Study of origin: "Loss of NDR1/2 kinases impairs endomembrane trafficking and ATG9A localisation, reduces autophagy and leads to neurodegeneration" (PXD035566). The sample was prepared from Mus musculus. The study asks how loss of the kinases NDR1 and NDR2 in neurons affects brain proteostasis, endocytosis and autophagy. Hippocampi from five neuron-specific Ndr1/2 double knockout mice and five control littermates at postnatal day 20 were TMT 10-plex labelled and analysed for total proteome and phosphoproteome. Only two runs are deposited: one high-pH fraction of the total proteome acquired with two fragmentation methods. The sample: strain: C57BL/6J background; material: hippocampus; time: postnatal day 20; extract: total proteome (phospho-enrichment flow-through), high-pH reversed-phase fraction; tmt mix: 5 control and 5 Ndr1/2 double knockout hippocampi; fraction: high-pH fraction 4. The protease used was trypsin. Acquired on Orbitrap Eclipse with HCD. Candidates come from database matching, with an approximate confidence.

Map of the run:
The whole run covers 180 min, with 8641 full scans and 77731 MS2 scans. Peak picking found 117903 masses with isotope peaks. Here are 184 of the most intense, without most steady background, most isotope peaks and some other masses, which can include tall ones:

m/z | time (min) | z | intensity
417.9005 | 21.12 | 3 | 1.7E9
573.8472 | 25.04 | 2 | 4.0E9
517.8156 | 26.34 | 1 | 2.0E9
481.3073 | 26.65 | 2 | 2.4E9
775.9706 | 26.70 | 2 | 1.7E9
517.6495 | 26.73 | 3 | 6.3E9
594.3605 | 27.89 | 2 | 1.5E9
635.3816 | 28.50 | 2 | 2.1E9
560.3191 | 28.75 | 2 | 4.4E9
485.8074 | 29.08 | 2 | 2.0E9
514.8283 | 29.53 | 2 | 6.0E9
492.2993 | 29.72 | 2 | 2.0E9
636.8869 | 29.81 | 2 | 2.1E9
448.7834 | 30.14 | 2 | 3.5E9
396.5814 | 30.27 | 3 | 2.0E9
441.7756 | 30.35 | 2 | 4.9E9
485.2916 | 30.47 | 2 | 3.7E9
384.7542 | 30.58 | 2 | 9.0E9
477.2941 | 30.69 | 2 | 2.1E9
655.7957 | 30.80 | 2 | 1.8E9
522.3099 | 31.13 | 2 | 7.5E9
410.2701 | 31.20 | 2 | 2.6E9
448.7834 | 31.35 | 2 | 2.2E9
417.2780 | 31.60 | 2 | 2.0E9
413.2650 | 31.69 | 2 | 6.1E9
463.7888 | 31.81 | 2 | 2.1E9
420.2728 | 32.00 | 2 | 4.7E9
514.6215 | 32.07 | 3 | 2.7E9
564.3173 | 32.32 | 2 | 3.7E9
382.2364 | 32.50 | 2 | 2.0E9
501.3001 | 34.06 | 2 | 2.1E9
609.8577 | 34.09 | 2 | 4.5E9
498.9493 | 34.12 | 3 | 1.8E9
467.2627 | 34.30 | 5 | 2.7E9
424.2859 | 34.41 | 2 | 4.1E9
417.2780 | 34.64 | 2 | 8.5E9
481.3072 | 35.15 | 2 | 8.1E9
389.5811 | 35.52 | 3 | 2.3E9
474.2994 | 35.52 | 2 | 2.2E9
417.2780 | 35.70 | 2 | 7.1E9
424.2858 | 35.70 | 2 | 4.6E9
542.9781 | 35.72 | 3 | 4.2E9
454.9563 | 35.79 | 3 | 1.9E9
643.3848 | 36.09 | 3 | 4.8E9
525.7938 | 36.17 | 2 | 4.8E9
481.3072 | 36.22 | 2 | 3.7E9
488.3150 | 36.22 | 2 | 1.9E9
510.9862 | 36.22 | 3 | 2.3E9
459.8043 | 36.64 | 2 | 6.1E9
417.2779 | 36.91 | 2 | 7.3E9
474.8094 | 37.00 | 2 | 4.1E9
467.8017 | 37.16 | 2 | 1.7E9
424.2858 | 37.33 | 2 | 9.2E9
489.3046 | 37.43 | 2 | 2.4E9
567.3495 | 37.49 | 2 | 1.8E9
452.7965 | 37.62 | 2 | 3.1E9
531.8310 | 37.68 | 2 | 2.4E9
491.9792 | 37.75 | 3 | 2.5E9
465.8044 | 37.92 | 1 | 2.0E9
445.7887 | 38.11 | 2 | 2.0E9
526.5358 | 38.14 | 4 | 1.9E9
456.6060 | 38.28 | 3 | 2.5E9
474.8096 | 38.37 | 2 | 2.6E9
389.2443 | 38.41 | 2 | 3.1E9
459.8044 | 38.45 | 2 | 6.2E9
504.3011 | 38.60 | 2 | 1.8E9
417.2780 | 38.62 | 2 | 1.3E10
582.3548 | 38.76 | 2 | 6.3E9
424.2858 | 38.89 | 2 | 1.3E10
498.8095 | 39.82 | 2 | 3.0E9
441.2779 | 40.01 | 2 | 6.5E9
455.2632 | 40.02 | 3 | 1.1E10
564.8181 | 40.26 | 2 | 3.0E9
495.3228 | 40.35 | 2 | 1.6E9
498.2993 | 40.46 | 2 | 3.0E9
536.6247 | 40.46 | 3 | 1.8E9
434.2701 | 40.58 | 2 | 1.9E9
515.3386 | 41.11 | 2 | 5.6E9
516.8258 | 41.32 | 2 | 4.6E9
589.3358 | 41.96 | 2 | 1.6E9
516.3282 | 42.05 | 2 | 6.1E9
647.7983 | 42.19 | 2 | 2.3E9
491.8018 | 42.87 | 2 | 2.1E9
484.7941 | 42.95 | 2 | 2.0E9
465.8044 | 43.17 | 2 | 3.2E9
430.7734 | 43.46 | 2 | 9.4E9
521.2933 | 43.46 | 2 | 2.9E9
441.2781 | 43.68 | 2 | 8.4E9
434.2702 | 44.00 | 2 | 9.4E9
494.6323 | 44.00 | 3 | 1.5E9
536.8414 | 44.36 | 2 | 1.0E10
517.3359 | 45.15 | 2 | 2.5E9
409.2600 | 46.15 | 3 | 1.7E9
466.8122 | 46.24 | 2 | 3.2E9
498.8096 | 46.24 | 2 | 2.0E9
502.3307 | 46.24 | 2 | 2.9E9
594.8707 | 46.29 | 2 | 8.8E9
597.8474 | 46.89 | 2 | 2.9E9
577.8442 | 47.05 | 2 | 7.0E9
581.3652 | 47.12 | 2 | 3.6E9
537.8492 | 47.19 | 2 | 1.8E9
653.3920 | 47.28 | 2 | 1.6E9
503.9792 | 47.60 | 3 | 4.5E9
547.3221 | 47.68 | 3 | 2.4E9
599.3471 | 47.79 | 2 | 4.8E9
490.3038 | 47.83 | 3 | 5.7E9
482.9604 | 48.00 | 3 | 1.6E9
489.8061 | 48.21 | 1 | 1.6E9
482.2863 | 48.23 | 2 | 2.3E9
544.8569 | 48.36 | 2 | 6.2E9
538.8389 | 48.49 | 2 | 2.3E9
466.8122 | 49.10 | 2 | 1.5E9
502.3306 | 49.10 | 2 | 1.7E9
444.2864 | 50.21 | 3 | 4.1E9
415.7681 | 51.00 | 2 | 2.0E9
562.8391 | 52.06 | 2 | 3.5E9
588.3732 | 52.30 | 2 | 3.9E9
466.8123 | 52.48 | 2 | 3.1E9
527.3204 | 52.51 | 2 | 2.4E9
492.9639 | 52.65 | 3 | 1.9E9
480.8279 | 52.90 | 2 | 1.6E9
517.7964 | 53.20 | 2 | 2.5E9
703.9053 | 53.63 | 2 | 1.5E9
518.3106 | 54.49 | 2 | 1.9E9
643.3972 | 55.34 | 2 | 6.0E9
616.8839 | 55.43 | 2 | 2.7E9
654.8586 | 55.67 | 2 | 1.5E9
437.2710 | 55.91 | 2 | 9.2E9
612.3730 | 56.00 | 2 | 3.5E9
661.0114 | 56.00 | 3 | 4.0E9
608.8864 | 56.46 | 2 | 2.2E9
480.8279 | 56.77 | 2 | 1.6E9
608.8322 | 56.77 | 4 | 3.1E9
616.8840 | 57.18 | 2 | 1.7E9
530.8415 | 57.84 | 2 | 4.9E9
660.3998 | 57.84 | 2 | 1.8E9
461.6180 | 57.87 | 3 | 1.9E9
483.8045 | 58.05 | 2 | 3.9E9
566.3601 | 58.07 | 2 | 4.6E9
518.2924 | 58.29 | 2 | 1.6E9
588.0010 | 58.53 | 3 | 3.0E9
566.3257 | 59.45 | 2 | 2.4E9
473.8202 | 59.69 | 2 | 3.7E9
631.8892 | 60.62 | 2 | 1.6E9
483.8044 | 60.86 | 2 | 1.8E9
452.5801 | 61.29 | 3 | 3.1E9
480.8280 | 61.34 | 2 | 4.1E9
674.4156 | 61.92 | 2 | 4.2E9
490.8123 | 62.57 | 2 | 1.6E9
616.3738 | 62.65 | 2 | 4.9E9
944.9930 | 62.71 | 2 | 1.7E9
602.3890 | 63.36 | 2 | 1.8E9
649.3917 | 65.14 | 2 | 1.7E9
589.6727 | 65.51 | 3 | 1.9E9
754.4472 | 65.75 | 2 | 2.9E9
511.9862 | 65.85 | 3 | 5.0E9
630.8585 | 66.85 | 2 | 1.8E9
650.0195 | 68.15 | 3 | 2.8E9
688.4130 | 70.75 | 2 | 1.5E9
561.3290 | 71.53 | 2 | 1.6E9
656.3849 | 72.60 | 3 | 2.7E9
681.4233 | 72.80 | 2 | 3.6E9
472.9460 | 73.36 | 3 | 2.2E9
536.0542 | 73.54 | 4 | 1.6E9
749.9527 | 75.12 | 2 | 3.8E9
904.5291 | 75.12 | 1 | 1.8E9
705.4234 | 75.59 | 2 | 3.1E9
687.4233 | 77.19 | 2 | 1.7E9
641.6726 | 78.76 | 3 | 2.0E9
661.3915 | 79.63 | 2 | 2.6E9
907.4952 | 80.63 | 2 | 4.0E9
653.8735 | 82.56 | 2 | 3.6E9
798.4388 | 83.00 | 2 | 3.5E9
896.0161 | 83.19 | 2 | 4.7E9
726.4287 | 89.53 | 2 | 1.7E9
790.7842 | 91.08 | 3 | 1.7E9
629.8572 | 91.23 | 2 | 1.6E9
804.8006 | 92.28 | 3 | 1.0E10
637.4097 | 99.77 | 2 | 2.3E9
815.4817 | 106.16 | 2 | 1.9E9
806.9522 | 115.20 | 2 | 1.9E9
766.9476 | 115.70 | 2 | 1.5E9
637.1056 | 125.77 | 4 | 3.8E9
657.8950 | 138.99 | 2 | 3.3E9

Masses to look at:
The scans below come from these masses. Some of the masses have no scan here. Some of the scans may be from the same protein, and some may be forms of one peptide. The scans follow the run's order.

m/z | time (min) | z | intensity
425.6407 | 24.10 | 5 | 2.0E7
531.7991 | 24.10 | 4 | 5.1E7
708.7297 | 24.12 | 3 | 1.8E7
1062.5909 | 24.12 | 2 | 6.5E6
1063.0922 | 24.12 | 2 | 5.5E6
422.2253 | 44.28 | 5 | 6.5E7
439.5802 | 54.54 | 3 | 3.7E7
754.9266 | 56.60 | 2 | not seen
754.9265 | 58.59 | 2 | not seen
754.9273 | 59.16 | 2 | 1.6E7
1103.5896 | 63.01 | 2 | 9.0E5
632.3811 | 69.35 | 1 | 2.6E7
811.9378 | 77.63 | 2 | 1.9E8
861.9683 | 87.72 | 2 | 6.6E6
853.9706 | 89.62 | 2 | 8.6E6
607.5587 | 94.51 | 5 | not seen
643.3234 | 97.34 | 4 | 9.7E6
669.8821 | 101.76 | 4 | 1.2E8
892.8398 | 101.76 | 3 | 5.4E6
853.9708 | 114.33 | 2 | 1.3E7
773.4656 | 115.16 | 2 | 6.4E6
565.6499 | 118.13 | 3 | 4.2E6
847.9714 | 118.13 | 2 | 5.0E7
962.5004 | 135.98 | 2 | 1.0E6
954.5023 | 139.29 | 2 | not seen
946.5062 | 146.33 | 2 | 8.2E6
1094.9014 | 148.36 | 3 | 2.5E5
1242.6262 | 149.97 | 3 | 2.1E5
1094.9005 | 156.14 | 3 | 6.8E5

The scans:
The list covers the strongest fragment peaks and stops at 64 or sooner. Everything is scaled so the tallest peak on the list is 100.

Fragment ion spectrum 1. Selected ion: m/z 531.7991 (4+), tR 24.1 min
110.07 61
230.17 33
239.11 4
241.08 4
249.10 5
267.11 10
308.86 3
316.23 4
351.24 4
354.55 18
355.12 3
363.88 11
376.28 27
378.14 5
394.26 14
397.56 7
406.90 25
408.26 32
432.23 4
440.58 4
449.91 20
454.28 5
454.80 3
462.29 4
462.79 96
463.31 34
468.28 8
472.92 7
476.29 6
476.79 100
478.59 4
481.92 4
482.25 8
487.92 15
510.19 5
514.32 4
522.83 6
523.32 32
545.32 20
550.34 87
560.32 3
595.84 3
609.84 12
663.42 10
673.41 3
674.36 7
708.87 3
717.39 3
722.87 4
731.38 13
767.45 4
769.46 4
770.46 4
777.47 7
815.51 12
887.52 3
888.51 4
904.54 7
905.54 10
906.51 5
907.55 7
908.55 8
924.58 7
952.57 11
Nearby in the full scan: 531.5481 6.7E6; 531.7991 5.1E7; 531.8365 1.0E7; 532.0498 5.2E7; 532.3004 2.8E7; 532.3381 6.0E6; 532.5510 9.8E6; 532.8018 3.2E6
Candidate: (tmt)-K(tmt)NNHHEENISSK(tmt) (very strong, 99%)
From: Spectrin alpha chain, non-erythrocytic 1 (Sptan1, P16546)
Peak identities: 376.28 = y1 | 463.31 = y2 | 550.34 = y3 | 663.42 = y4 | 777.47 = y5 | 906.51 = y6 | 351.24 = b2²⁺ | 815.51 = b3 | 408.26 = b3²⁺ | 952.57 = b4 | 476.79 = b4²⁺ | 545.32 = b5²⁺ | 363.88 = b5³⁺ | 609.84 = b6²⁺ | 406.90 = b6³⁺ | 674.36 = b7²⁺ | 449.91 = b7³⁺ | 731.38 = b8²⁺ | 487.92 = b8³⁺ | 468.28 = b4-NH3²⁺ | 722.87 = b8-NH3²⁺ | 924.58 = a4 | 239.11 = int. HE-CO | 249.10 = int. HE-H2O | 267.11 = int. HE | 510.19 = int. HEEN | 110.07 = Imm-H | 230.17 = tag ion

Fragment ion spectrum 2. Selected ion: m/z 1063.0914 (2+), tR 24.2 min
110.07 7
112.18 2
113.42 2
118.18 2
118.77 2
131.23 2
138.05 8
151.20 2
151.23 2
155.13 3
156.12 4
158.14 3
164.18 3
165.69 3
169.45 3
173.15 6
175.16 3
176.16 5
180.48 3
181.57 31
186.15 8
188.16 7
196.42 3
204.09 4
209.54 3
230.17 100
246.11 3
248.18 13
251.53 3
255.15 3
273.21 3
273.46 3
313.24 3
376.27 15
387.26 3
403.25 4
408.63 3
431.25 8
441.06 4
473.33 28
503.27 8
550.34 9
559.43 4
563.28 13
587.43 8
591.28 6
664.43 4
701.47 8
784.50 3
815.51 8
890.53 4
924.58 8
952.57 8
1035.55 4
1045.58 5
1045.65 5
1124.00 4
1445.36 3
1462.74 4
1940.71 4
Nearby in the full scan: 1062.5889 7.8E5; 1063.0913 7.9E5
Candidate: (tmt)-K(tmt)NNHHEENISSK(tmt) as its M+1 isotope (very strong, 99%)
From: Spectrin alpha chain, non-erythrocytic 1 (Sptan1, P16546)
Peak identities: 376.27 = y1 | 550.34 = y3 | 1035.55 = y7 | 587.43 = b1 | 701.47 = b2 | 815.51 = b3 | 952.57 = b4 | 559.43 = a1 | 924.58 = a4 | 110.07 = Imm-H | 230.17 = tag ion

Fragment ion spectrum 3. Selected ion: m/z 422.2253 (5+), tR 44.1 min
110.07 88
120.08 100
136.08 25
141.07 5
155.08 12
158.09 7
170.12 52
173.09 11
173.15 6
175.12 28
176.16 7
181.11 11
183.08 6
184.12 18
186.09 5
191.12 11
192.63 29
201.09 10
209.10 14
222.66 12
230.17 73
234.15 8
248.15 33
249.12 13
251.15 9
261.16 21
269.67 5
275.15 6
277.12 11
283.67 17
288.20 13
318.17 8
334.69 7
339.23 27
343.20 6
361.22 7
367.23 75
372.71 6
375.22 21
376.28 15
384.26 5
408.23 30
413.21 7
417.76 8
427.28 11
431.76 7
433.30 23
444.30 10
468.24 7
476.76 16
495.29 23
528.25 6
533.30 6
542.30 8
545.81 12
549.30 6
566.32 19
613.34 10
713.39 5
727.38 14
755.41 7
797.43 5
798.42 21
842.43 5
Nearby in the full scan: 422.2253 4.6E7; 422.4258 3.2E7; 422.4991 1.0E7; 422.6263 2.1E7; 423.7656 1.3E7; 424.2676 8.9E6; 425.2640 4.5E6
Candidate: (tmt)-HQAFEAELHANADRIR (very strong, 99%)
From: Spectrin alpha chain, non-erythrocytic 1 (Sptan1, P16546)
Peak identities: 175.12 = y1 | 288.20 = y2 | 444.30 = y3 | 222.66 = y3²⁺ | 372.71 = y6²⁺ | 408.23 = y7²⁺ | 476.76 = y8²⁺ | 318.17 = y8³⁺ | 533.30 = y9²⁺ | 367.23 = b1 | 184.12 = b1²⁺ | 495.29 = b2 | 248.15 = b2²⁺ | 566.32 = b3 | 283.67 = b3²⁺ | 713.39 = b4 | 842.43 = b5 | 158.09 = y1-NH3 | 427.28 = y3-NH3 | 542.30 = y4-NH3 | 613.34 = y5-NH3 | 727.38 = y6-NH3 | 797.43 = y7-H2O | 798.42 = y7-NH3 | 468.24 = y8-NH3²⁺ | 549.30 = b3-NH3 | 275.15 = b3-NH3²⁺ | 413.21 = b5-NH3²⁺ | 339.23 = a1 | 173.09 = int. EA-CO | 181.11 = int. HA-CO | 183.08 = int. EA-H2O | 186.09 = int. AN | 201.09 = int. EA | 209.10 = int. HA | 249.12 = int. FE-CO | 251.15 = int. LH | 277.12 = int. FE | 110.07 = Imm-H | 120.08 = Imm-F | 230.17 = tag ion

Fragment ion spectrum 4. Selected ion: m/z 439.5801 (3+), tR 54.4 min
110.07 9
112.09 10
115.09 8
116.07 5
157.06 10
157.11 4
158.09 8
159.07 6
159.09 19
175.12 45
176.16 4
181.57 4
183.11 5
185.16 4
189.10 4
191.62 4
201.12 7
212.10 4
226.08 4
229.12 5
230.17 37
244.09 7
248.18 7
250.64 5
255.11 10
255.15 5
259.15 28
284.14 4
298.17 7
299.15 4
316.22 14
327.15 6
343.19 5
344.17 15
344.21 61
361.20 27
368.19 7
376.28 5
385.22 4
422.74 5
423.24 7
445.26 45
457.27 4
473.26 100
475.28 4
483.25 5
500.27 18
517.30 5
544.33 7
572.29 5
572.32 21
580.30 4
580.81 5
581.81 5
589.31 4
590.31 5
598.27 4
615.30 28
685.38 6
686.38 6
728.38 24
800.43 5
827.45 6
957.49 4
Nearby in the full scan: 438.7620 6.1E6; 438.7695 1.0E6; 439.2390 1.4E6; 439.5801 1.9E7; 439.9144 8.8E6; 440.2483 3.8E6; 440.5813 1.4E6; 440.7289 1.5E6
Candidate: (tmt)-NEVLDRWR (very strong, 99%)
From: Spectrin alpha chain, non-erythrocytic 1 (Sptan1, P16546)
Peak identities: 175.12 = y1 | 361.20 = y2 | 517.30 = y3 | 259.15 = y3²⁺ | 422.74 = y6²⁺ | 344.21 = b1 | 473.26 = b2 | 572.32 = b3 | 800.43 = b5 | 157.11 = y1-H2O | 158.09 = y1-NH3 | 343.19 = y2-H2O | 344.17 = y2-NH3 | 500.27 = y3-NH3 | 250.64 = y3-NH3²⁺ | 615.30 = y4-NH3 | 728.38 = y5-NH3 | 827.45 = y6-NH3 | 316.22 = a1 | 445.26 = a2 | 544.33 = a3 | 201.12 = int. EV-CO | 229.12 = int. EV | 385.22 = int. LDR | 112.09 = Imm-R-NH3 | 159.09 = Imm-W | 230.17 = tag ion

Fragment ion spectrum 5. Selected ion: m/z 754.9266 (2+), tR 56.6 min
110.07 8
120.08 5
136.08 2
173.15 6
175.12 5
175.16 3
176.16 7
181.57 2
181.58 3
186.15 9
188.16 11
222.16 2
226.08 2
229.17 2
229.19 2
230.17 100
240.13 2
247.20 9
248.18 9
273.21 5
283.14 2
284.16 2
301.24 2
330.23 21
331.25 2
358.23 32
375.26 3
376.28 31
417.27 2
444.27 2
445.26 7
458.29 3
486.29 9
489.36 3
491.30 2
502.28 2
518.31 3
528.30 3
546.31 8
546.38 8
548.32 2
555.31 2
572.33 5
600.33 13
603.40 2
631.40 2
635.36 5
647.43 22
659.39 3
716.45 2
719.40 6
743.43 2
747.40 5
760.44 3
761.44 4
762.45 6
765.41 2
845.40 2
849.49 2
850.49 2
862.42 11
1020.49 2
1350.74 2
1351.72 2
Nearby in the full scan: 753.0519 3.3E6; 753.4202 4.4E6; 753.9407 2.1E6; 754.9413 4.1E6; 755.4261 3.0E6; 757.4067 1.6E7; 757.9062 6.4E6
Candidate: (tmt)-QQNFN(deam)TGIK(tmt) (very strong, 99%)
From: Spectrin alpha chain, non-erythrocytic 1 (Sptan1, P16546)
Peak identities: 376.28 = y1 | 489.36 = y2 | 546.38 = y3 | 647.43 = y4 | 762.45 = y5 | 358.23 = b1 | 486.29 = b2 | 600.33 = b3 | 747.40 = b4 | 862.42 = b5 | 1020.49 = b7 | 845.40 = b5-NH3 | 330.23 = a1 | 458.29 = a2 | 572.33 = a3 | 719.40 = a4 | 120.08 = Imm-F | 230.17 = tag ion

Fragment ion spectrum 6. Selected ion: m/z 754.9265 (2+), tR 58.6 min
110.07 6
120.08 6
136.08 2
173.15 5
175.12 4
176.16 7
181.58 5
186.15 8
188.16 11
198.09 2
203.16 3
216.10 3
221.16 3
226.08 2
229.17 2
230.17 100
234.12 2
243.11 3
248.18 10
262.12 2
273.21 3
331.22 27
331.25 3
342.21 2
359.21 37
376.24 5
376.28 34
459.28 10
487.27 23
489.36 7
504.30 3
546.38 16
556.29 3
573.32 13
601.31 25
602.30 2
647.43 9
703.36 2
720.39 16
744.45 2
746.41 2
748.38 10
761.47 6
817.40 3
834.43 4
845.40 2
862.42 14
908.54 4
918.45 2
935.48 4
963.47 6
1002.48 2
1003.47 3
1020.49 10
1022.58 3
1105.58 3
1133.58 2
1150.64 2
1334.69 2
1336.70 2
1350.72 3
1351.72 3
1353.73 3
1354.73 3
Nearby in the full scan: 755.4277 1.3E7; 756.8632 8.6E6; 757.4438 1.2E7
Same precursor as scan 5, but 2 min later. A modification may sit on another residue here, which would move the fragments between the two sites. Shared peaks include that scan's b5, b7, y1, y2, y3 and y4.
Candidate: (tmt)-Q(deam)QNFNTGIK(tmt) (very strong, 99%)
From: Spectrin alpha chain, non-erythrocytic 1 (Sptan1, P16546)
Peak identities: 376.28 = y1 | 489.36 = y2 | 546.38 = y3 | 647.43 = y4 | 761.47 = y5 | 908.54 = y6 | 1022.58 = y7 | 1150.64 = y8 | 359.21 = b1 | 487.27 = b2 | 601.31 = b3 | 748.38 = b4 | 862.42 = b5 | 963.47 = b6 | 1020.49 = b7 | 1133.58 = b8 | 744.45 = y5-NH3 | 845.40 = b5-NH3 | 1002.48 = b7-H2O | 1003.47 = b7-NH3 | 331.22 = a1 | 459.28 = a2 | 573.32 = a3 | 720.39 = a4 | 834.43 = a5 | 935.48 = a6 | 1105.58 = a8 | 746.41 = parent-NH3²⁺ | 198.09 = int. NT-H2O | 216.10 = int. NT | 234.12 = int. NF-CO | 243.11 = int. QN | 262.12 = int. NF | 120.08 = Imm-F | 230.17 = tag ion

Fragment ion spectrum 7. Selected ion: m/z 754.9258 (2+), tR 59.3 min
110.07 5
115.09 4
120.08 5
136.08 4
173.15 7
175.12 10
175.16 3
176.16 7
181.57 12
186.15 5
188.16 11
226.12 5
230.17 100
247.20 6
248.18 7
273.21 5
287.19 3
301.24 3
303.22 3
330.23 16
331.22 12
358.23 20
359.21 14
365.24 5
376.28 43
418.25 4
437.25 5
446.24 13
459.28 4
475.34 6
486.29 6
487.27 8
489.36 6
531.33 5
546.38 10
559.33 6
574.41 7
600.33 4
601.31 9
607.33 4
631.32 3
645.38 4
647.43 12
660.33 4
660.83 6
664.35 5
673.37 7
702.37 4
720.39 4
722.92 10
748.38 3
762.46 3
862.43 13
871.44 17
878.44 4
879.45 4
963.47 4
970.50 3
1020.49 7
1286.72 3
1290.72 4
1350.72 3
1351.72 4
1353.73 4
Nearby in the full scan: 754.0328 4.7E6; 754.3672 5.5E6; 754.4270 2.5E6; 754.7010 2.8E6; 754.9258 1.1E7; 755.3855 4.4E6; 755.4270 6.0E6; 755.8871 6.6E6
Candidate: (tmt)-QQNFN(deam)TGIK(tmt) (weak, 40%); or (tmt)-Q(deam)QNFNTGIK(tmt) (very weak, 20%); or (tmt)-QQ(deam)NFNTGIK(tmt) (very weak, 20%); or (tmt)-QQN(deam)FNTGIK(tmt) (very weak, 15%)
Too few site-determining ions to place the modification firmly.
From: Spectrin alpha chain, non-erythrocytic 1 (Sptan1, P16546)
Peak identities, taking the likeliest candidate: 376.28 = y1 | 489.36 = y2 | 546.38 = y3 | 647.43 = y4 | 762.46 = y5 | 358.23 = b1 | 486.29 = b2 | 600.33 = b3 | 862.43 = b5 | 963.47 = b6 | 1020.49 = b7 | 330.23 = a1 | 120.08 = Imm-F | 230.17 = tag ion

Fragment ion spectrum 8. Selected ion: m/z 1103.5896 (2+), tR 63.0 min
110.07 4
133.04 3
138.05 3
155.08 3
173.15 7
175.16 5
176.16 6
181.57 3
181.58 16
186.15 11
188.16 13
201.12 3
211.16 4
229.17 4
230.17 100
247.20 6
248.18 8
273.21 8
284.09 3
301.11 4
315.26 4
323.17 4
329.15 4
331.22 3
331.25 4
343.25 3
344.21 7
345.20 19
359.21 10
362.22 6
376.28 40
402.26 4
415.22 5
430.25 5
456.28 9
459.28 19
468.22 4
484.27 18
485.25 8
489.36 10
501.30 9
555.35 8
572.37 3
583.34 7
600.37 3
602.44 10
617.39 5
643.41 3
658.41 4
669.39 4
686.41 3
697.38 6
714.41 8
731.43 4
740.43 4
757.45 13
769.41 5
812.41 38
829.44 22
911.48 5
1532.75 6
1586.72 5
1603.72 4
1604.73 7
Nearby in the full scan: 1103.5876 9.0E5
Candidate: (tmt)-DRVNDVC(cam)TNGQDLIK(tmt) as its M+1 isotope (very strong, 99%)
From: Spectrin alpha chain, non-erythrocytic 1 (Sptan1, P16546)
Peak identities: 376.28 = y1 | 489.36 = y2 | 602.44 = y3 | 345.20 = b1 | 501.30 = b2 | 600.37 = b3 | 714.41 = b4 | 829.44 = b5 | 1603.72 = b12 | 484.27 = b2-NH3 | 583.34 = b3-NH3 | 697.38 = b4-NH3 | 812.41 = b5-NH3 | 911.48 = b6-NH3 | 1586.72 = b12-NH3 | 572.37 = a3 | 686.41 = a4 | 301.11 = int. GQD | 329.15 = int. VND | 485.25 = int. RVND | 133.04 = Imm-C(cam) | 230.17 = tag ion | 1604.73 = b12 iso1

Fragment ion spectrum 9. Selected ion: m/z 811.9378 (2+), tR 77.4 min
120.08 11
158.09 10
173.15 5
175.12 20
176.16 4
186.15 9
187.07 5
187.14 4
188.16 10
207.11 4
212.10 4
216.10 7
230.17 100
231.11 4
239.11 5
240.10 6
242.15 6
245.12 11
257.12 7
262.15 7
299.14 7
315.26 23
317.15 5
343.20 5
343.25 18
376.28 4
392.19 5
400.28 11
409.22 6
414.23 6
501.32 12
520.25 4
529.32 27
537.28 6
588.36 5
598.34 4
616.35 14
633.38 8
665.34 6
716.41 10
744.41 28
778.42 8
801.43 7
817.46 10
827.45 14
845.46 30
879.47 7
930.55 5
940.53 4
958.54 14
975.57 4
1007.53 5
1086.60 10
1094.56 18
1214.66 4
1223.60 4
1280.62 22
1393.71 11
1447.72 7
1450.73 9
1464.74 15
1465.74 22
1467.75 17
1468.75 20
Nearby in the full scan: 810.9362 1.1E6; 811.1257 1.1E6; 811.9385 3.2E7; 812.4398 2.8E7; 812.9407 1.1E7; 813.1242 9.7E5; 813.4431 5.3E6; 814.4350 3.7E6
Candidate: (tmt)-LGESQTLQQFSR (very strong, 99%)
From: Spectrin alpha chain, non-erythrocytic 1 (Sptan1, P16546)
Peak identities: 175.12 = y1 | 262.15 = y2 | 409.22 = y3 | 537.28 = y4 | 665.34 = y5 | 778.42 = y6 | 879.47 = y7 | 1007.53 = y8 | 1094.56 = y9 | 1223.60 = y10 | 1280.62 = y11 | 343.25 = b1 | 400.28 = b2 | 529.32 = b3 | 616.35 = b4 | 744.41 = b5 | 845.46 = b6 | 958.54 = b7 | 1086.60 = b8 | 1214.66 = b9 | 158.09 = y1-NH3 | 245.12 = y2-NH3 | 392.19 = y3-NH3 | 520.25 = y4-NH3 | 598.34 = b4-H2O | 827.45 = b6-H2O | 940.53 = b7-H2O | 315.26 = a1 | 501.32 = a3 | 588.36 = a4 | 716.41 = a5 | 817.46 = a6 | 930.55 = a7 | 187.07 = int. GE | 216.10 = int. SQ | 242.15 = int. LQ | 257.12 = int. QQ | 299.14 = int. SQT-H2O | 317.15 = int. SQT | 343.20 = int. QTL | 120.08 = Imm-F | 230.17 = tag ion

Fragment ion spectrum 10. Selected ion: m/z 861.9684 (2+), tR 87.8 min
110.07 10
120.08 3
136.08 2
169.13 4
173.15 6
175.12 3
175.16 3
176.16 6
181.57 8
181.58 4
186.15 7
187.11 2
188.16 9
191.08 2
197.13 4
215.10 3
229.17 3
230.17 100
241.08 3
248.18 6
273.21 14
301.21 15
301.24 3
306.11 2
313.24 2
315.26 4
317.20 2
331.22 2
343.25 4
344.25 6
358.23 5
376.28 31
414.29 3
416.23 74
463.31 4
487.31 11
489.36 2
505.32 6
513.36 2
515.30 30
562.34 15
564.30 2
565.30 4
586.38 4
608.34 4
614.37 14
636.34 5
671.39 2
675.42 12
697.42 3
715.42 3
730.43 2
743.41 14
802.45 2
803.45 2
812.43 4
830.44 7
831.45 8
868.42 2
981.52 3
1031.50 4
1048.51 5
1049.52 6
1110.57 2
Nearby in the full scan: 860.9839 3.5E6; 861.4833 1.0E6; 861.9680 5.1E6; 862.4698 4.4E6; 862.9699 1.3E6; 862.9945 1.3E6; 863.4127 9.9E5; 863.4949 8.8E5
Candidate: (tmt)-ADVVESW(diox)IGEK(tmt) (strong, 90%)
From: Spectrin alpha chain, non-erythrocytic 1 (Sptan1, P16546) (or a close relative)
Peak identities: 376.28 = y1 | 505.32 = y2 | 562.34 = y3 | 675.42 = y4 | 301.21 = b1 | 416.23 = b2 | 515.30 = b3 | 614.37 = b4 | 743.41 = b5 | 830.44 = b6 | 1048.51 = b7 | 812.43 = b6-H2O | 273.21 = a1 | 487.31 = a3 | 586.38 = a4 | 715.42 = a5 | 802.45 = a6 | 187.11 = int. DV-CO | 215.10 = int. DV | 306.11 = int. SW(diox) | 230.17 = tag ion | 1049.52 = b7 iso1

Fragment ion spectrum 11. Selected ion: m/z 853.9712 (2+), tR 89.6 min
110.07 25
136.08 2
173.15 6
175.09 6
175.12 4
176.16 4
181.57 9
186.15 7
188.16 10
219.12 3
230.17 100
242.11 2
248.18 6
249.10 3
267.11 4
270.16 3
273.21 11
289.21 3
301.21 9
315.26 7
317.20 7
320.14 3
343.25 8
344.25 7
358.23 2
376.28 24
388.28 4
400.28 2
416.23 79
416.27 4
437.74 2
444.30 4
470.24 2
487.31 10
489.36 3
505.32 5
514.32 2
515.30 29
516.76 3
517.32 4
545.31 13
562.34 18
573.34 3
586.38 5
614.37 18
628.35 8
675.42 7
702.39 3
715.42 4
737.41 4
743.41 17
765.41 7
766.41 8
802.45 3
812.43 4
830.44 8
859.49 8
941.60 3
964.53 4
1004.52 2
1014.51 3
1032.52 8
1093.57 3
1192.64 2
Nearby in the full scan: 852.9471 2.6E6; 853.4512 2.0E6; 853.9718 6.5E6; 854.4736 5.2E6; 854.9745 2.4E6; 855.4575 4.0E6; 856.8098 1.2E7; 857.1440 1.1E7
Against scan 10, this peptide measures about 15.99 Da lighter. Shared peaks include scan 10's b3, b4, b5, b6, y1, y2, y3 and y4. Shifted by that mass: that scan's b7 to 1032.52.
Candidate: (tmt)-ADVVESW(ox)IGEK(tmt) (strong, 90%)
From: Spectrin alpha chain, non-erythrocytic 1 (Sptan1, P16546) (or a close relative)
Peak identities: 376.28 = y1 | 505.32 = y2 | 562.34 = y3 | 675.42 = y4 | 964.53 = y6 | 1093.57 = y7 | 1192.64 = y8 | 301.21 = b1 | 416.23 = b2 | 515.30 = b3 | 614.37 = b4 | 743.41 = b5 | 830.44 = b6 | 1032.52 = b7 | 545.31 = y3-NH3 | 859.49 = y5-H2O | 812.43 = b6-H2O | 1014.51 = b7-H2O | 273.21 = a1 | 487.31 = a3 | 586.38 = a4 | 715.42 = a5 | 802.45 = a6 | 1004.52 = a7 | 230.17 = tag ion

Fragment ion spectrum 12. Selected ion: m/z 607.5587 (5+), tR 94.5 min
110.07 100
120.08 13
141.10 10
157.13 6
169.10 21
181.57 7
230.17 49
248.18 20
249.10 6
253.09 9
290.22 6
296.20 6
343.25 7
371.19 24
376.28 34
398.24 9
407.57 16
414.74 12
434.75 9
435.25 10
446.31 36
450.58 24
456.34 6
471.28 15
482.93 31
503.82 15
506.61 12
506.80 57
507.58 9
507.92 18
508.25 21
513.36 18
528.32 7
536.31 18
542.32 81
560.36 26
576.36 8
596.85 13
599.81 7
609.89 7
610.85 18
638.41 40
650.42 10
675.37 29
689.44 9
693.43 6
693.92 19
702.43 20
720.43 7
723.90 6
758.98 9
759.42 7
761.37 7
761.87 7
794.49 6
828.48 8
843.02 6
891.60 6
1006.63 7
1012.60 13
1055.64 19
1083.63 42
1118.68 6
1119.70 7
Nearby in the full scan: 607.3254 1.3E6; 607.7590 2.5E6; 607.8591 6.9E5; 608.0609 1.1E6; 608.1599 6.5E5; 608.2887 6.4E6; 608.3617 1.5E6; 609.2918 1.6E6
Candidate: (tmt)-RLEAELAAHEPAIQGVLDTGK(tmt)K(tmt) (very strong, 98%)
From: Spectrin alpha chain, non-erythrocytic 1 (Sptan1, P16546)
Peak identities: 376.28 = y1 | 891.60 = y4 | 446.31 = y4²⁺ | 1006.63 = y5 | 503.82 = y5²⁺ | 1119.70 = y6 | 560.36 = y6²⁺ | 609.89 = y7²⁺ | 638.41 = y8²⁺ | 702.43 = y9²⁺ | 758.98 = y10²⁺ | 794.49 = y11²⁺ | 843.02 = y12²⁺ | 828.48 = b5 | 414.74 = b5²⁺ | 471.28 = b6²⁺ | 1012.60 = b7 | 506.80 = b7²⁺ | 1083.63 = b8 | 542.32 = b8²⁺ | 610.85 = b9²⁺ | 407.57 = b9³⁺ | 675.37 = b10²⁺ | 450.58 = b10³⁺ | 723.90 = b11²⁺ | 482.93 = b11³⁺ | 759.42 = b12²⁺ | 506.61 = b12³⁺ | 693.43 = y9-H2O²⁺ | 693.92 = y9-NH3²⁺ | 1055.64 = a8 | 141.10 = int. PA-CO | 169.10 = int. PA | 398.24 = int. IQGV | 110.07 = Imm-H | 230.17 = tag ion

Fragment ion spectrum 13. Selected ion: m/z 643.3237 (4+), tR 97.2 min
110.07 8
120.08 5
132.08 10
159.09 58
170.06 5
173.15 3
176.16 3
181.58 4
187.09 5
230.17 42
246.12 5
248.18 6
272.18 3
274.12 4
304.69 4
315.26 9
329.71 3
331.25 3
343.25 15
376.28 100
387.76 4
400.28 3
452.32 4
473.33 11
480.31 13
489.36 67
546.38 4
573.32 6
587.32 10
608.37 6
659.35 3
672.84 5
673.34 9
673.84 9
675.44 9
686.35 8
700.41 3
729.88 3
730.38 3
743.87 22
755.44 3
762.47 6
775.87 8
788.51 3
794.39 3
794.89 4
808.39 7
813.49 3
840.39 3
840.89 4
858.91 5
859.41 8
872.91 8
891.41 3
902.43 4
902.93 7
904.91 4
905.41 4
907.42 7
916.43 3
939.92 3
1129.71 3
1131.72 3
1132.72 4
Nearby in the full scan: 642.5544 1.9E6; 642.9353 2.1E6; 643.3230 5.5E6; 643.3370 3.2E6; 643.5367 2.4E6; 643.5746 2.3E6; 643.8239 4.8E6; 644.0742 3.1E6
Candidate: (tmt)-LHQFFRDM(ox)DDEESWIK(tmt) (very strong, 99%)
From: Spectrin alpha chain, non-erythrocytic 1 (Sptan1, P16546)
Peak identities: 376.28 = y1 | 489.36 = y2 | 675.44 = y3 | 762.47 = y4 | 343.25 = b1 | 480.31 = b2 | 608.37 = b3 | 304.69 = b3²⁺ | 755.44 = b4 | 587.32 = b7²⁺ | 775.87 = b10²⁺ | 840.39 = b11²⁺ | 904.91 = b12²⁺ | 329.71 = y3-NH3²⁺ | 315.26 = a1 | 452.32 = a2 | 246.12 = int. SW-CO | 274.12 = int. SW | 110.07 = Imm-H | 120.08 = Imm-F | 159.09 = Imm-W | 230.17 = tag ion | 840.89 = b11²⁺ iso1 | 905.41 = b12²⁺ iso1

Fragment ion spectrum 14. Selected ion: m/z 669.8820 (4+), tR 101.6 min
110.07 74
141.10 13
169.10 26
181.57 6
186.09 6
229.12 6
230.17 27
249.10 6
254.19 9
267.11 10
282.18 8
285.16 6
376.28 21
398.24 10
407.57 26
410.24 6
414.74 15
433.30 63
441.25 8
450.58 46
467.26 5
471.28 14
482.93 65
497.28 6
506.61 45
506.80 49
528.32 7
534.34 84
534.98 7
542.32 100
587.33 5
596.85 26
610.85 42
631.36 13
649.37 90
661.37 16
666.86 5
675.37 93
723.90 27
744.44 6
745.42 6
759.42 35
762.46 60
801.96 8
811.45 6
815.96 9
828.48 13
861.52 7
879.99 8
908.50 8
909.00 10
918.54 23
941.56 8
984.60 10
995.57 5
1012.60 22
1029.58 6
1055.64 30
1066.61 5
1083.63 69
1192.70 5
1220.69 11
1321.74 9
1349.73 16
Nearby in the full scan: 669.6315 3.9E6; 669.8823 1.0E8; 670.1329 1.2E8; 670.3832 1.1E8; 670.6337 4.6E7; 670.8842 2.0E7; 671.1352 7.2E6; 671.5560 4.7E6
Relative to scan 12, the neutral mass is about 357.26 Da lighter. The peaks in common include scan 12's b9³⁺, b10²⁺, b10³⁺, b11²⁺, b11³⁺, b12²⁺, b12³⁺ and y1. Moved by the same mass: scan 12's y4 to 534.34 (y3 here), y5 to 649.37 (y4 here), y6 to 762.46 (y5 here).
Candidate: (tmt)-RLEAELAAHEPAIQGVLDTGK(tmt) (very strong, 99%)
From: Spectrin alpha chain, non-erythrocytic 1 (Sptan1, P16546)
Peak identities: 376.28 = y1 | 433.30 = y2 | 534.34 = y3 | 649.37 = y4 | 762.46 = y5 | 861.52 = y6 | 918.54 = y7 | 828.48 = b5 | 414.74 = b5²⁺ | 941.56 = b6 | 471.28 = b6²⁺ | 1012.60 = b7 | 506.80 = b7²⁺ | 1083.63 = b8 | 542.32 = b8²⁺ | 1220.69 = b9 | 610.85 = b9²⁺ | 407.57 = b9³⁺ | 1349.73 = b10 | 675.37 = b10²⁺ | 450.58 = b10³⁺ | 723.90 = b11²⁺ | 482.93 = b11³⁺ | 759.42 = b12²⁺ | 506.61 = b12³⁺ | 815.96 = b13²⁺ | 879.99 = b14²⁺ | 908.50 = b15²⁺ | 631.36 = y4-H2O | 744.44 = y5-H2O | 1029.58 = y8-NH3 | 811.45 = b5-NH3 | 995.57 = b7-NH3 | 1066.61 = b8-NH3 | 666.86 = b10-NH3²⁺ | 984.60 = a7 | 1055.64 = a8 | 1192.70 = a9 | 1321.74 = a10 | 141.10 = int. PA-CO | 169.10 = int. PA | 186.09 = int. QG | 229.12 = int. LD | 249.10 = int. HE-H2O | 267.11 = int. HE | 282.18 = int. PAI | 285.16 = int. QGV | 398.24 = int. IQGV | 410.24 = int. PAIQ | 467.26 = int. PAIQG | 110.07 = Imm-H | 230.17 = tag ion | 909.00 = b15²⁺ iso1

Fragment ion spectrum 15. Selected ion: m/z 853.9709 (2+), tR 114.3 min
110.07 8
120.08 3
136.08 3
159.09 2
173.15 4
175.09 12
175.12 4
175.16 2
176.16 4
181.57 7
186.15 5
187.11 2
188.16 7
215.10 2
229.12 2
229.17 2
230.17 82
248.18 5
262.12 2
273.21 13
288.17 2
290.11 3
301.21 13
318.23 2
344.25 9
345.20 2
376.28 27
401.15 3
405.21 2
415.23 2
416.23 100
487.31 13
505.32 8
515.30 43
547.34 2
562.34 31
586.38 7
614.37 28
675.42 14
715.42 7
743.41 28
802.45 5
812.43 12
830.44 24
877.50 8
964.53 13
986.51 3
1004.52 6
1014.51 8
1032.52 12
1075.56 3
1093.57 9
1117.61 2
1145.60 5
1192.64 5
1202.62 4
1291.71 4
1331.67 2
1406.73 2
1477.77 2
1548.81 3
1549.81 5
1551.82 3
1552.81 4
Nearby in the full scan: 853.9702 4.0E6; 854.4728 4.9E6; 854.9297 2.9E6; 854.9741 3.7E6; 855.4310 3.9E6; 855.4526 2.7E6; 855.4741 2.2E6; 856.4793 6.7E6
The same precursor as scan 11, but 25 min later. Shared peaks include scan 11's b7, y1, y2, y3, y4, y6, y7 and y8.
Candidate: (tmt)-ADVVESW(ox)IGEK(tmt) (strong, 90%)
From: Spectrin alpha chain, non-erythrocytic 1 (Sptan1, P16546) (or a close relative)
Peak identities: 376.28 = y1 | 505.32 = y2 | 562.34 = y3 | 675.42 = y4 | 877.50 = y5 | 964.53 = y6 | 1093.57 = y7 | 1192.64 = y8 | 1291.71 = y9 | 1406.73 = y10 | 301.21 = b1 | 416.23 = b2 | 515.30 = b3 | 614.37 = b4 | 743.41 = b5 | 830.44 = b6 | 1032.52 = b7 | 1145.60 = b8 | 1202.62 = b9 | 1331.67 = b10 | 1075.56 = y7-H2O | 812.43 = b6-H2O | 1014.51 = b7-H2O | 273.21 = a1 | 487.31 = a3 | 586.38 = a4 | 715.42 = a5 | 802.45 = a6 | 1004.52 = a7 | 1117.61 = a8 | 187.11 = int. DV-CO | 215.10 = int. DV | 229.12 = int. VE | 262.12 = int. SW(ox)-CO | 290.11 = int. SW(ox) | 159.09 = Imm-W | 230.17 = tag ion

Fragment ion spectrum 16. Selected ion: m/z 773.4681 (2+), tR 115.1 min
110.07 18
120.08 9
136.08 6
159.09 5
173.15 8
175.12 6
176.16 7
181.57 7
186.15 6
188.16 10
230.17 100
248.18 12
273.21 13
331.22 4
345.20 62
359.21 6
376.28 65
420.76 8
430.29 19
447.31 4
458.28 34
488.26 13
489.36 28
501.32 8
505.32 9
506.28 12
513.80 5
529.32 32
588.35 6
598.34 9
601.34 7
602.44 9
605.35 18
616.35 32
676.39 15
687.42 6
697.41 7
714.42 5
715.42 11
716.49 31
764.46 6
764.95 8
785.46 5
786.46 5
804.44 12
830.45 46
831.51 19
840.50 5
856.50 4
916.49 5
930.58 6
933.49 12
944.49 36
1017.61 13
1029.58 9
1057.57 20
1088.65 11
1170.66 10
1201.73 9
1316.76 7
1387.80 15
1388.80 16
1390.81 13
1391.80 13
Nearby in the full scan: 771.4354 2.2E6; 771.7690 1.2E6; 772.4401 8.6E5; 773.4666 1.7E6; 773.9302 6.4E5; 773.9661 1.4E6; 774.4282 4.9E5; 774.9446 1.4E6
Candidate: (tmt)-DLASVN(deam)NLLK(tmt) (very strong, 99%)
From: Spectrin alpha chain, non-erythrocytic 1 (Sptan1, P16546)
Peak identities: 376.28 = y1 | 489.36 = y2 | 602.44 = y3 | 716.49 = y4 | 831.51 = y5 | 930.58 = y6 | 1017.61 = y7 | 1088.65 = y8 | 1201.73 = y9 | 345.20 = b1 | 458.28 = b2 | 529.32 = b3 | 616.35 = b4 | 715.42 = b5 | 830.45 = b6 | 944.49 = b7 | 1057.57 = b8 | 1170.66 = b9 | 598.34 = b4-H2O | 697.41 = b5-H2O | 430.29 = a2 | 501.32 = a3 | 588.35 = a4 | 687.42 = a5 | 916.49 = a7 | 1029.58 = a8 | 764.46 = parent-H2O²⁺ | 764.95 = parent-NH3²⁺ | 230.17 = tag ion

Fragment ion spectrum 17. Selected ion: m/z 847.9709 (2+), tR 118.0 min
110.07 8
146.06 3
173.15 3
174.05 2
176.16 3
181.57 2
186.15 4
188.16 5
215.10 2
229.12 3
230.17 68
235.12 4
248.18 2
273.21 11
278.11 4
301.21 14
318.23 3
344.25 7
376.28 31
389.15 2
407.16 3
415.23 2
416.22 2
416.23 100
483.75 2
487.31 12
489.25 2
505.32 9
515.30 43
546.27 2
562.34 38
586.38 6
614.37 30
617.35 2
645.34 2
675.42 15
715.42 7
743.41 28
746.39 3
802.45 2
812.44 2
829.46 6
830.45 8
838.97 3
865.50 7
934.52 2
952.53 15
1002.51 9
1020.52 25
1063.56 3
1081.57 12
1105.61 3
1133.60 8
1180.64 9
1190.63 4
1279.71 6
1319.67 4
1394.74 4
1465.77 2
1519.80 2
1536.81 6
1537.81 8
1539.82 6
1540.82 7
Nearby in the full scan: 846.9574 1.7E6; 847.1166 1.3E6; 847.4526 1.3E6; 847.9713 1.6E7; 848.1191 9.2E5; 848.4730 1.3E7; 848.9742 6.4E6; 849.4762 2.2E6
Against scan 15, the neutral mass is about 12.00 Da lighter. The peaks in common include scan 15's b3, b4, b5, b6, y1, y2, y3 and y4. Moved by the same mass: scan 15's b7 to 1020.52, b8 to 1133.60, b9 to 1190.63, b10 to 1319.67, y5 to 865.50.
Candidate: (tmt)-ADVVESW(kyn)IGEK(tmt) (strong, 90%)
From: Spectrin alpha chain, non-erythrocytic 1 (Sptan1, P16546) (or a close relative)
Peak identities: 376.28 = y1 | 505.32 = y2 | 562.34 = y3 | 675.42 = y4 | 865.50 = y5 | 952.53 = y6 | 1081.57 = y7 | 1180.64 = y8 | 1279.71 = y9 | 1394.74 = y10 | 301.21 = b1 | 416.23 = b2 | 515.30 = b3 | 614.37 = b4 | 743.41 = b5 | 830.45 = b6 | 1020.52 = b7 | 1133.60 = b8 | 1190.63 = b9 | 1319.67 = b10 | 934.52 = y6-H2O | 1063.56 = y7-H2O | 812.44 = b6-H2O | 1002.51 = b7-H2O | 273.21 = a1 | 487.31 = a3 | 586.38 = a4 | 715.42 = a5 | 802.45 = a6 | 1105.61 = a8 | 838.97 = parent-H2O²⁺ | 215.10 = int. DV | 229.12 = int. VE | 278.11 = int. SW(kyn) | 389.15 = int. ESW(kyn)-H2O | 407.16 = int. ESW(kyn) | 230.17 = tag ion

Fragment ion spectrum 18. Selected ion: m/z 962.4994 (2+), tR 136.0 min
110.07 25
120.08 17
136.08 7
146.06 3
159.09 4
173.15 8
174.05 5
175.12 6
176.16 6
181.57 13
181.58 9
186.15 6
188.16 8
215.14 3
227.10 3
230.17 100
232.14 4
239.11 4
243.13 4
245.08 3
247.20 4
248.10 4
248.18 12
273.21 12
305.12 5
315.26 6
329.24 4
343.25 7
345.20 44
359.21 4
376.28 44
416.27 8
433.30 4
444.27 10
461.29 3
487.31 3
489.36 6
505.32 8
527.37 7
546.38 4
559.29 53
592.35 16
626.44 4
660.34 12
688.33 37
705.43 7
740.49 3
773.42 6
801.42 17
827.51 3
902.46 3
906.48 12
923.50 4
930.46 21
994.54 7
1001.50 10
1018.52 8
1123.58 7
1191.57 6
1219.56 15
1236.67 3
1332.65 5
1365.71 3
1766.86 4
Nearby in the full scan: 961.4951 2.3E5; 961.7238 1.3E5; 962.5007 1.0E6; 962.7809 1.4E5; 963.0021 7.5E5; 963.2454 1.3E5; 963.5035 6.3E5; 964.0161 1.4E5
Candidate: (tmt)-DVDEIEAW(diox)ISEK(tmt) (strong, 90%)
From: Spectrin alpha chain, non-erythrocytic 1 (Sptan1, P16546)
Peak identities: 376.28 = y1 | 505.32 = y2 | 592.35 = y3 | 705.43 = y4 | 923.50 = y5 | 994.54 = y6 | 1123.58 = y7 | 1236.67 = y8 | 1365.71 = y9 | 345.20 = b1 | 444.27 = b2 | 559.29 = b3 | 688.33 = b4 | 801.42 = b5 | 930.46 = b6 | 1001.50 = b7 | 1219.56 = b8 | 1332.65 = b9 | 487.31 = y2-H2O | 906.48 = y5-NH3 | 416.27 = a2 | 660.34 = a4 | 773.42 = a5 | 902.46 = a6 | 1191.57 = a8 | 215.14 = int. EI-CO | 243.13 = int. EI | 245.08 = int. DE | 159.09 = Imm-W | 230.17 = tag ion

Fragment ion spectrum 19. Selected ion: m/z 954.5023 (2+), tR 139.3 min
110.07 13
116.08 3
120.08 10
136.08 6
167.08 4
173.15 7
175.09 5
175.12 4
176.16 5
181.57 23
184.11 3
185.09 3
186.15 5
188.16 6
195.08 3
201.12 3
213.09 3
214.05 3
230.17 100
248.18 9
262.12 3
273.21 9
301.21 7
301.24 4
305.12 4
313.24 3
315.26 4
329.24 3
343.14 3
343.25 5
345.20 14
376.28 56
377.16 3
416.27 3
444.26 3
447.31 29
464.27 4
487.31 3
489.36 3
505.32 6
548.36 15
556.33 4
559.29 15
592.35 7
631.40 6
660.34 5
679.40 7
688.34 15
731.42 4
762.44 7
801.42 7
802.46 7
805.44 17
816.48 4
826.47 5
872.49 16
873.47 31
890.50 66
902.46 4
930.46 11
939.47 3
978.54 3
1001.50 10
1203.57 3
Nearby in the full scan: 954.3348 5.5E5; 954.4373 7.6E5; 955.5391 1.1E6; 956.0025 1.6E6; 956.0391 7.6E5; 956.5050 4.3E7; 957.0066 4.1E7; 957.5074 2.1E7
Compared with scan 18, this peptide measures about 15.99 Da lighter. Recurring here: scan 18's b3, b4, b5, b6, b7, y1, y2 and y3. Shifted by that mass: scan 18's b8 to 1203.57, y6 to 978.54.
Candidate: (tmt)-DVDEIEAW(ox)ISEK(tmt) (strong, 90%)
From: Spectrin alpha chain, non-erythrocytic 1 (Sptan1, P16546)
Peak identities: 376.28 = y1 | 505.32 = y2 | 592.35 = y3 | 978.54 = y6 | 345.20 = b1 | 444.26 = b2 | 559.29 = b3 | 688.34 = b4 | 801.42 = b5 | 930.46 = b6 | 1001.50 = b7 | 1203.57 = b8 | 487.31 = y2-H2O | 416.27 = a2 | 660.34 = a4 | 902.46 = a6 | 230.17 = tag ion

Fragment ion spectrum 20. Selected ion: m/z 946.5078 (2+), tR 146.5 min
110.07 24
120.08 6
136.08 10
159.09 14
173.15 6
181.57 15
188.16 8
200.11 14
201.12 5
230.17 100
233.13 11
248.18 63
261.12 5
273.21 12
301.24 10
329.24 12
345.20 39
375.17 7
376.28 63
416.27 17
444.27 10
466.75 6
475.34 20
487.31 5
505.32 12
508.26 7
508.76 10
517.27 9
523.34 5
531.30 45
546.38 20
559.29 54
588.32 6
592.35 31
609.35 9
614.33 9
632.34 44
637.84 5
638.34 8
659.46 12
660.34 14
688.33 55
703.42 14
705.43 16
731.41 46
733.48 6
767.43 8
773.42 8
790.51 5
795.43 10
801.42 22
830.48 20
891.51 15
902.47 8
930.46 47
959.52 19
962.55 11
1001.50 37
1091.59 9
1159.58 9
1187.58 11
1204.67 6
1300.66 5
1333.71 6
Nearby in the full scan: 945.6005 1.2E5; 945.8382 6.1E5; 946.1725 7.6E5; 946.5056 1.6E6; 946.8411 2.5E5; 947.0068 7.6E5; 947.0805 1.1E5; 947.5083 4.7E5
Compared with scan 19, this peptide measures about 15.99 Da lighter. The peaks in common include that scan's b3, b4, b5, b6, b7, y1, y2 and y3. Shifted by that mass: that scan's b8 to 1187.58, y6 to 962.55.
Candidate: (tmt)-DVDEIEAWISEK(tmt) (very strong, 99%)
From: Spectrin alpha chain, non-erythrocytic 1 (Sptan1, P16546)
Peak identities: 376.28 = y1 | 505.32 = y2 | 592.35 = y3 | 705.43 = y4 | 891.51 = y5 | 962.55 = y6 | 1091.59 = y7 | 1204.67 = y8 | 1333.71 = y9 | 345.20 = b1 | 444.27 = b2 | 559.29 = b3 | 688.33 = b4 | 801.42 = b5 | 930.46 = b6 | 1001.50 = b7 | 1187.58 = b8 | 1300.66 = b9 | 487.31 = y2-H2O | 416.27 = a2 | 531.30 = a3 | 660.34 = a4 | 773.42 = a5 | 902.47 = a6 | 1159.58 = a8 | 201.12 = int. IS | 159.09 = Imm-W | 230.17 = tag ion

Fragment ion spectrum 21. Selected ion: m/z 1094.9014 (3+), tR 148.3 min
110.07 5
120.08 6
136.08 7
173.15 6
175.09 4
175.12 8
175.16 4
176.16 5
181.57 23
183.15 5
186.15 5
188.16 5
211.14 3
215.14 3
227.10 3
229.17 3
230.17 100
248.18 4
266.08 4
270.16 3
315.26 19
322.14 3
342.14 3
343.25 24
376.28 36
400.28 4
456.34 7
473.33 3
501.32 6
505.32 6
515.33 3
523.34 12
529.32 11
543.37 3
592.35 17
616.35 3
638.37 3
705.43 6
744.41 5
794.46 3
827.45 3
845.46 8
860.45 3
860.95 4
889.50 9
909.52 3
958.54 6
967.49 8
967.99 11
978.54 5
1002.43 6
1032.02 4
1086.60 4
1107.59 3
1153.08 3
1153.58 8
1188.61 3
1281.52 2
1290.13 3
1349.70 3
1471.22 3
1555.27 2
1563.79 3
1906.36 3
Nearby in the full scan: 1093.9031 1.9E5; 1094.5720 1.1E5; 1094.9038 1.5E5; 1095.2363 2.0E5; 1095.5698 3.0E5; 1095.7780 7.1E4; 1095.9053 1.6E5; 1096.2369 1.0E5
Against scan 19, this peptide measures about 1374.69 Da heavier. Recurring here: scan 19's y1, y2, y3 and y6.
Candidate: (tmt)-LGESQTLQQFSRDVDEIEAW(ox)ISEK(tmt) (moderate, 75%)
From: Spectrin alpha chain, non-erythrocytic 1 (Sptan1, P16546), if the peptide is right
Peak identities: 376.28 = y1 | 505.32 = y2 | 592.35 = y3 | 705.43 = y4 | 978.54 = y6 | 1107.59 = y7 | 1349.70 = y9 | 343.25 = b1 | 400.28 = b2 | 529.32 = b3 | 616.35 = b4 | 744.41 = b5 | 845.46 = b6 | 958.54 = b7 | 1086.60 = b8 | 860.45 = b13²⁺ | 967.49 = b15²⁺ | 1032.02 = b16²⁺ | 1153.08 = b18²⁺ | 889.50 = y5-H2O | 827.45 = b6-H2O | 315.26 = a1 | 501.32 = a3 | 215.14 = int. TL | 120.08 = Imm-F | 230.17 = tag ion | 860.95 = b13²⁺ iso1 | 967.99 = b15²⁺ iso1 | 1153.58 = b18²⁺ iso1

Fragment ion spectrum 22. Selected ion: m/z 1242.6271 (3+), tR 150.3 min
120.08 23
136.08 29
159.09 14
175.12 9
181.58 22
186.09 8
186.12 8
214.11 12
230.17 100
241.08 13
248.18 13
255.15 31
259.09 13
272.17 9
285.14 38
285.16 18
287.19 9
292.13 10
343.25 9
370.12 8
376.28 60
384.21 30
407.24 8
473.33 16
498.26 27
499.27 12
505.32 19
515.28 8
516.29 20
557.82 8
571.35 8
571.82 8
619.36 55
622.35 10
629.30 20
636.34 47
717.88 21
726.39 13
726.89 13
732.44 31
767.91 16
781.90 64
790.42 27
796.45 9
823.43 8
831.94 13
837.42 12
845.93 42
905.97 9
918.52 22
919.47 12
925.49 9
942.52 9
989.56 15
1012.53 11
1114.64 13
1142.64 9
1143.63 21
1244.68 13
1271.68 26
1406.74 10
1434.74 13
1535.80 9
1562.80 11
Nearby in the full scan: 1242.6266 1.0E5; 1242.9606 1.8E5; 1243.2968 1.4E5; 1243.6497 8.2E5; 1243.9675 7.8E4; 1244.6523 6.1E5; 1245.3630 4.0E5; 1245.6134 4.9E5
Candidate: (tmt)-GQRLEESLEYQQFVANVEEEEAWINEK(tmt) (very strong, 99%)
From: Spectrin alpha chain, non-erythrocytic 1 (Sptan1, P16546)
Peak identities: 376.28 = y1 | 505.32 = y2 | 619.36 = y3 | 732.44 = y4 | 918.52 = y5 | 989.56 = y6 | 287.19 = b1 | 571.35 = b3 | 407.24 = b5²⁺ | 942.52 = b6 | 515.28 = b7²⁺ | 1142.64 = b8 | 571.82 = b8²⁺ | 1271.68 = b9 | 636.34 = b9²⁺ | 1434.74 = b10 | 717.88 = b10²⁺ | 1562.80 = b11 | 781.90 = b11²⁺ | 845.93 = b12²⁺ | 919.47 = b13²⁺ | 796.45 = b5-NH3 | 925.49 = b6-NH3 | 1012.53 = b7-NH3 | 837.42 = b12-NH3²⁺ | 1114.64 = a8 | 1406.74 = a10 | 186.09 = int. AN | 241.08 = int. EE-H2O | 259.09 = int. EE | 285.16 = int. VAN | 292.13 = int. YQ | 120.08 = Imm-F | 136.08 = Imm-Y | 159.09 = Imm-W | 230.17 = tag ion

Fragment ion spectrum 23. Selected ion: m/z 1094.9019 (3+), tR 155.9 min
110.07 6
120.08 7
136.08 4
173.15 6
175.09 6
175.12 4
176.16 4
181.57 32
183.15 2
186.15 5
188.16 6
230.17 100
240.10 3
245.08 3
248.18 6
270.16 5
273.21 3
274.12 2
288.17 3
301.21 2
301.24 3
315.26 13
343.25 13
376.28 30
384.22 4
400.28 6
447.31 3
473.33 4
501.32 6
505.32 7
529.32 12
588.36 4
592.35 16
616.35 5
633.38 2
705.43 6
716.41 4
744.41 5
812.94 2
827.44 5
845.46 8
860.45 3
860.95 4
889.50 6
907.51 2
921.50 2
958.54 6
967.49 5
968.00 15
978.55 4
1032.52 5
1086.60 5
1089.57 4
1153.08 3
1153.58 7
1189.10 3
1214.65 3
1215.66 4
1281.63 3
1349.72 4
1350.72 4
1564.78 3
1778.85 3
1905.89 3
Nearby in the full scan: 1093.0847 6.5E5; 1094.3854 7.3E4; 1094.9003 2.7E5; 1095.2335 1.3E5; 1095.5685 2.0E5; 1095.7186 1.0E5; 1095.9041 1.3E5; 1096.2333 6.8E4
Compared with scan 19, this peptide measures about 1374.69 Da heavier. Recurring here: that scan's y1, y2, y3 and y6.
Candidate: (tmt)-LGESQTLQQFSRDVDEIEAW(ox)ISEK(tmt) (moderate, 75%)
From: Spectrin alpha chain, non-erythrocytic 1 (Sptan1, P16546), if the peptide is right
Peak identities: 376.28 = y1 | 505.32 = y2 | 592.35 = y3 | 705.43 = y4 | 907.51 = y5 | 978.55 = y6 | 1349.72 = y9 | 343.25 = b1 | 400.28 = b2 | 529.32 = b3 | 616.35 = b4 | 744.41 = b5 | 845.46 = b6 | 958.54 = b7 | 1086.60 = b8 | 1214.65 = b9 | 860.45 = b13²⁺ | 967.49 = b15²⁺ | 1153.08 = b18²⁺ | 889.50 = y5-H2O | 1089.57 = y7-H2O | 827.44 = b6-H2O | 315.26 = a1 | 501.32 = a3 | 588.36 = a4 | 716.41 = a5 | 120.08 = Imm-F | 230.17 = tag ion | 860.95 = b13²⁺ iso1 | 1153.58 = b18²⁺ iso1 | 1215.66 = b9 iso1 | 1350.72 = y9 iso1

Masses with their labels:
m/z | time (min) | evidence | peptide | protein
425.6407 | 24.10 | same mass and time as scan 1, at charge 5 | (tmt)-K(tmt)NNHHEENISSK(tmt) | Sptan1
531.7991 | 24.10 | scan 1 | (tmt)-K(tmt)NNHHEENISSK(tmt) | Sptan1
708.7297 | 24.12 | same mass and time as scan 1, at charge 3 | (tmt)-K(tmt)NNHHEENISSK(tmt) | Sptan1
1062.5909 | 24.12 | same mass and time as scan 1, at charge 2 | (tmt)-K(tmt)NNHHEENISSK(tmt) | Sptan1
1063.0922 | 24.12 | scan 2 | (tmt)-K(tmt)NNHHEENISSK(tmt) as its M+1 isotope | Sptan1
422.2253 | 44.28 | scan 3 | (tmt)-HQAFEAELHANADRIR | Sptan1
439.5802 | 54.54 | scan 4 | (tmt)-NEVLDRWR | Sptan1
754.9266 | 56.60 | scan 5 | (tmt)-QQNFN(deam)TGIK(tmt) | Sptan1
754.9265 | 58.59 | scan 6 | (tmt)-Q(deam)QNFNTGIK(tmt) | Sptan1
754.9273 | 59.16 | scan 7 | (tmt)-QQNFN(deam)TGIK(tmt) (site uncertain) | Sptan1
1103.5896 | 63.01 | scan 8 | (tmt)-DRVNDVC(cam)TNGQDLIK(tmt) as its M+1 isotope | Sptan1
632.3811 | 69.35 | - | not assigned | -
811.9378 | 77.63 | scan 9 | (tmt)-LGESQTLQQFSR | Sptan1
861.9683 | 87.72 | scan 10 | (tmt)-ADVVESW(diox)IGEK(tmt) | Sptan1 (or a close relative)
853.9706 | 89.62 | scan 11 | (tmt)-ADVVESW(ox)IGEK(tmt) | Sptan1 (or a close relative)
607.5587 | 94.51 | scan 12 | (tmt)-RLEAELAAHEPAIQGVLDTGK(tmt)K(tmt) | Sptan1
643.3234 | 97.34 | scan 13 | (tmt)-LHQFFRDM(ox)DDEESWIK(tmt) | Sptan1
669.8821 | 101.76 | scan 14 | (tmt)-RLEAELAAHEPAIQGVLDTGK(tmt) | Sptan1
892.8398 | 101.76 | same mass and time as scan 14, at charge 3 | (tmt)-RLEAELAAHEPAIQGVLDTGK(tmt) | Sptan1
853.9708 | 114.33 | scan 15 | (tmt)-ADVVESW(ox)IGEK(tmt) | Sptan1 (or a close relative)
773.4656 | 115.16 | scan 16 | (tmt)-DLASVN(deam)NLLK(tmt) | Sptan1
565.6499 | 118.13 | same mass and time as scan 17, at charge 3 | (tmt)-ADVVESW(kyn)IGEK(tmt) | Sptan1 (or a close relative)
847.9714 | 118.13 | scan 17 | (tmt)-ADVVESW(kyn)IGEK(tmt) | Sptan1 (or a close relative)
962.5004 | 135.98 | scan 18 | (tmt)-DVDEIEAW(diox)ISEK(tmt) | Sptan1
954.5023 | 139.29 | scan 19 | (tmt)-DVDEIEAW(ox)ISEK(tmt) | Sptan1
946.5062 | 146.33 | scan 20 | (tmt)-DVDEIEAWISEK(tmt) | Sptan1
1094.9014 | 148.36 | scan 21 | (tmt)-LGESQTLQQFSRDVDEIEAW(ox)ISEK(tmt) (uncertain) | Sptan1, if the peptide is right
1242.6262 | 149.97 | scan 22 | (tmt)-GQRLEESLEYQQFVANVEEEEAWINEK(tmt) | Sptan1
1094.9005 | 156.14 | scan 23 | (tmt)-LGESQTLQQFSRDVDEIEAW(ox)ISEK(tmt) (uncertain) | Sptan1, if the peptide is right

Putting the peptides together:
- Scans 1, 2, 3, 4, 5, 6, 7, 8, 9, 10, 11, 12, 13, 14, 15, 16, 17, 18, 19, 20 and 22: 13 peptides of Spectrin alpha chain, non-erythrocytic 1 (Sptan1, P16546). These scans cover residues 1527-1534, 1547-1570, 1592-1607, 1660-1668, 1689-1698, 1766-1781, 1808-1829, 1863-1889, 1924-1950 and 1985-1995 of its 2472 residues. 1 of the peptides could also come from a close relative. Scans 21 and 23 may belong here too.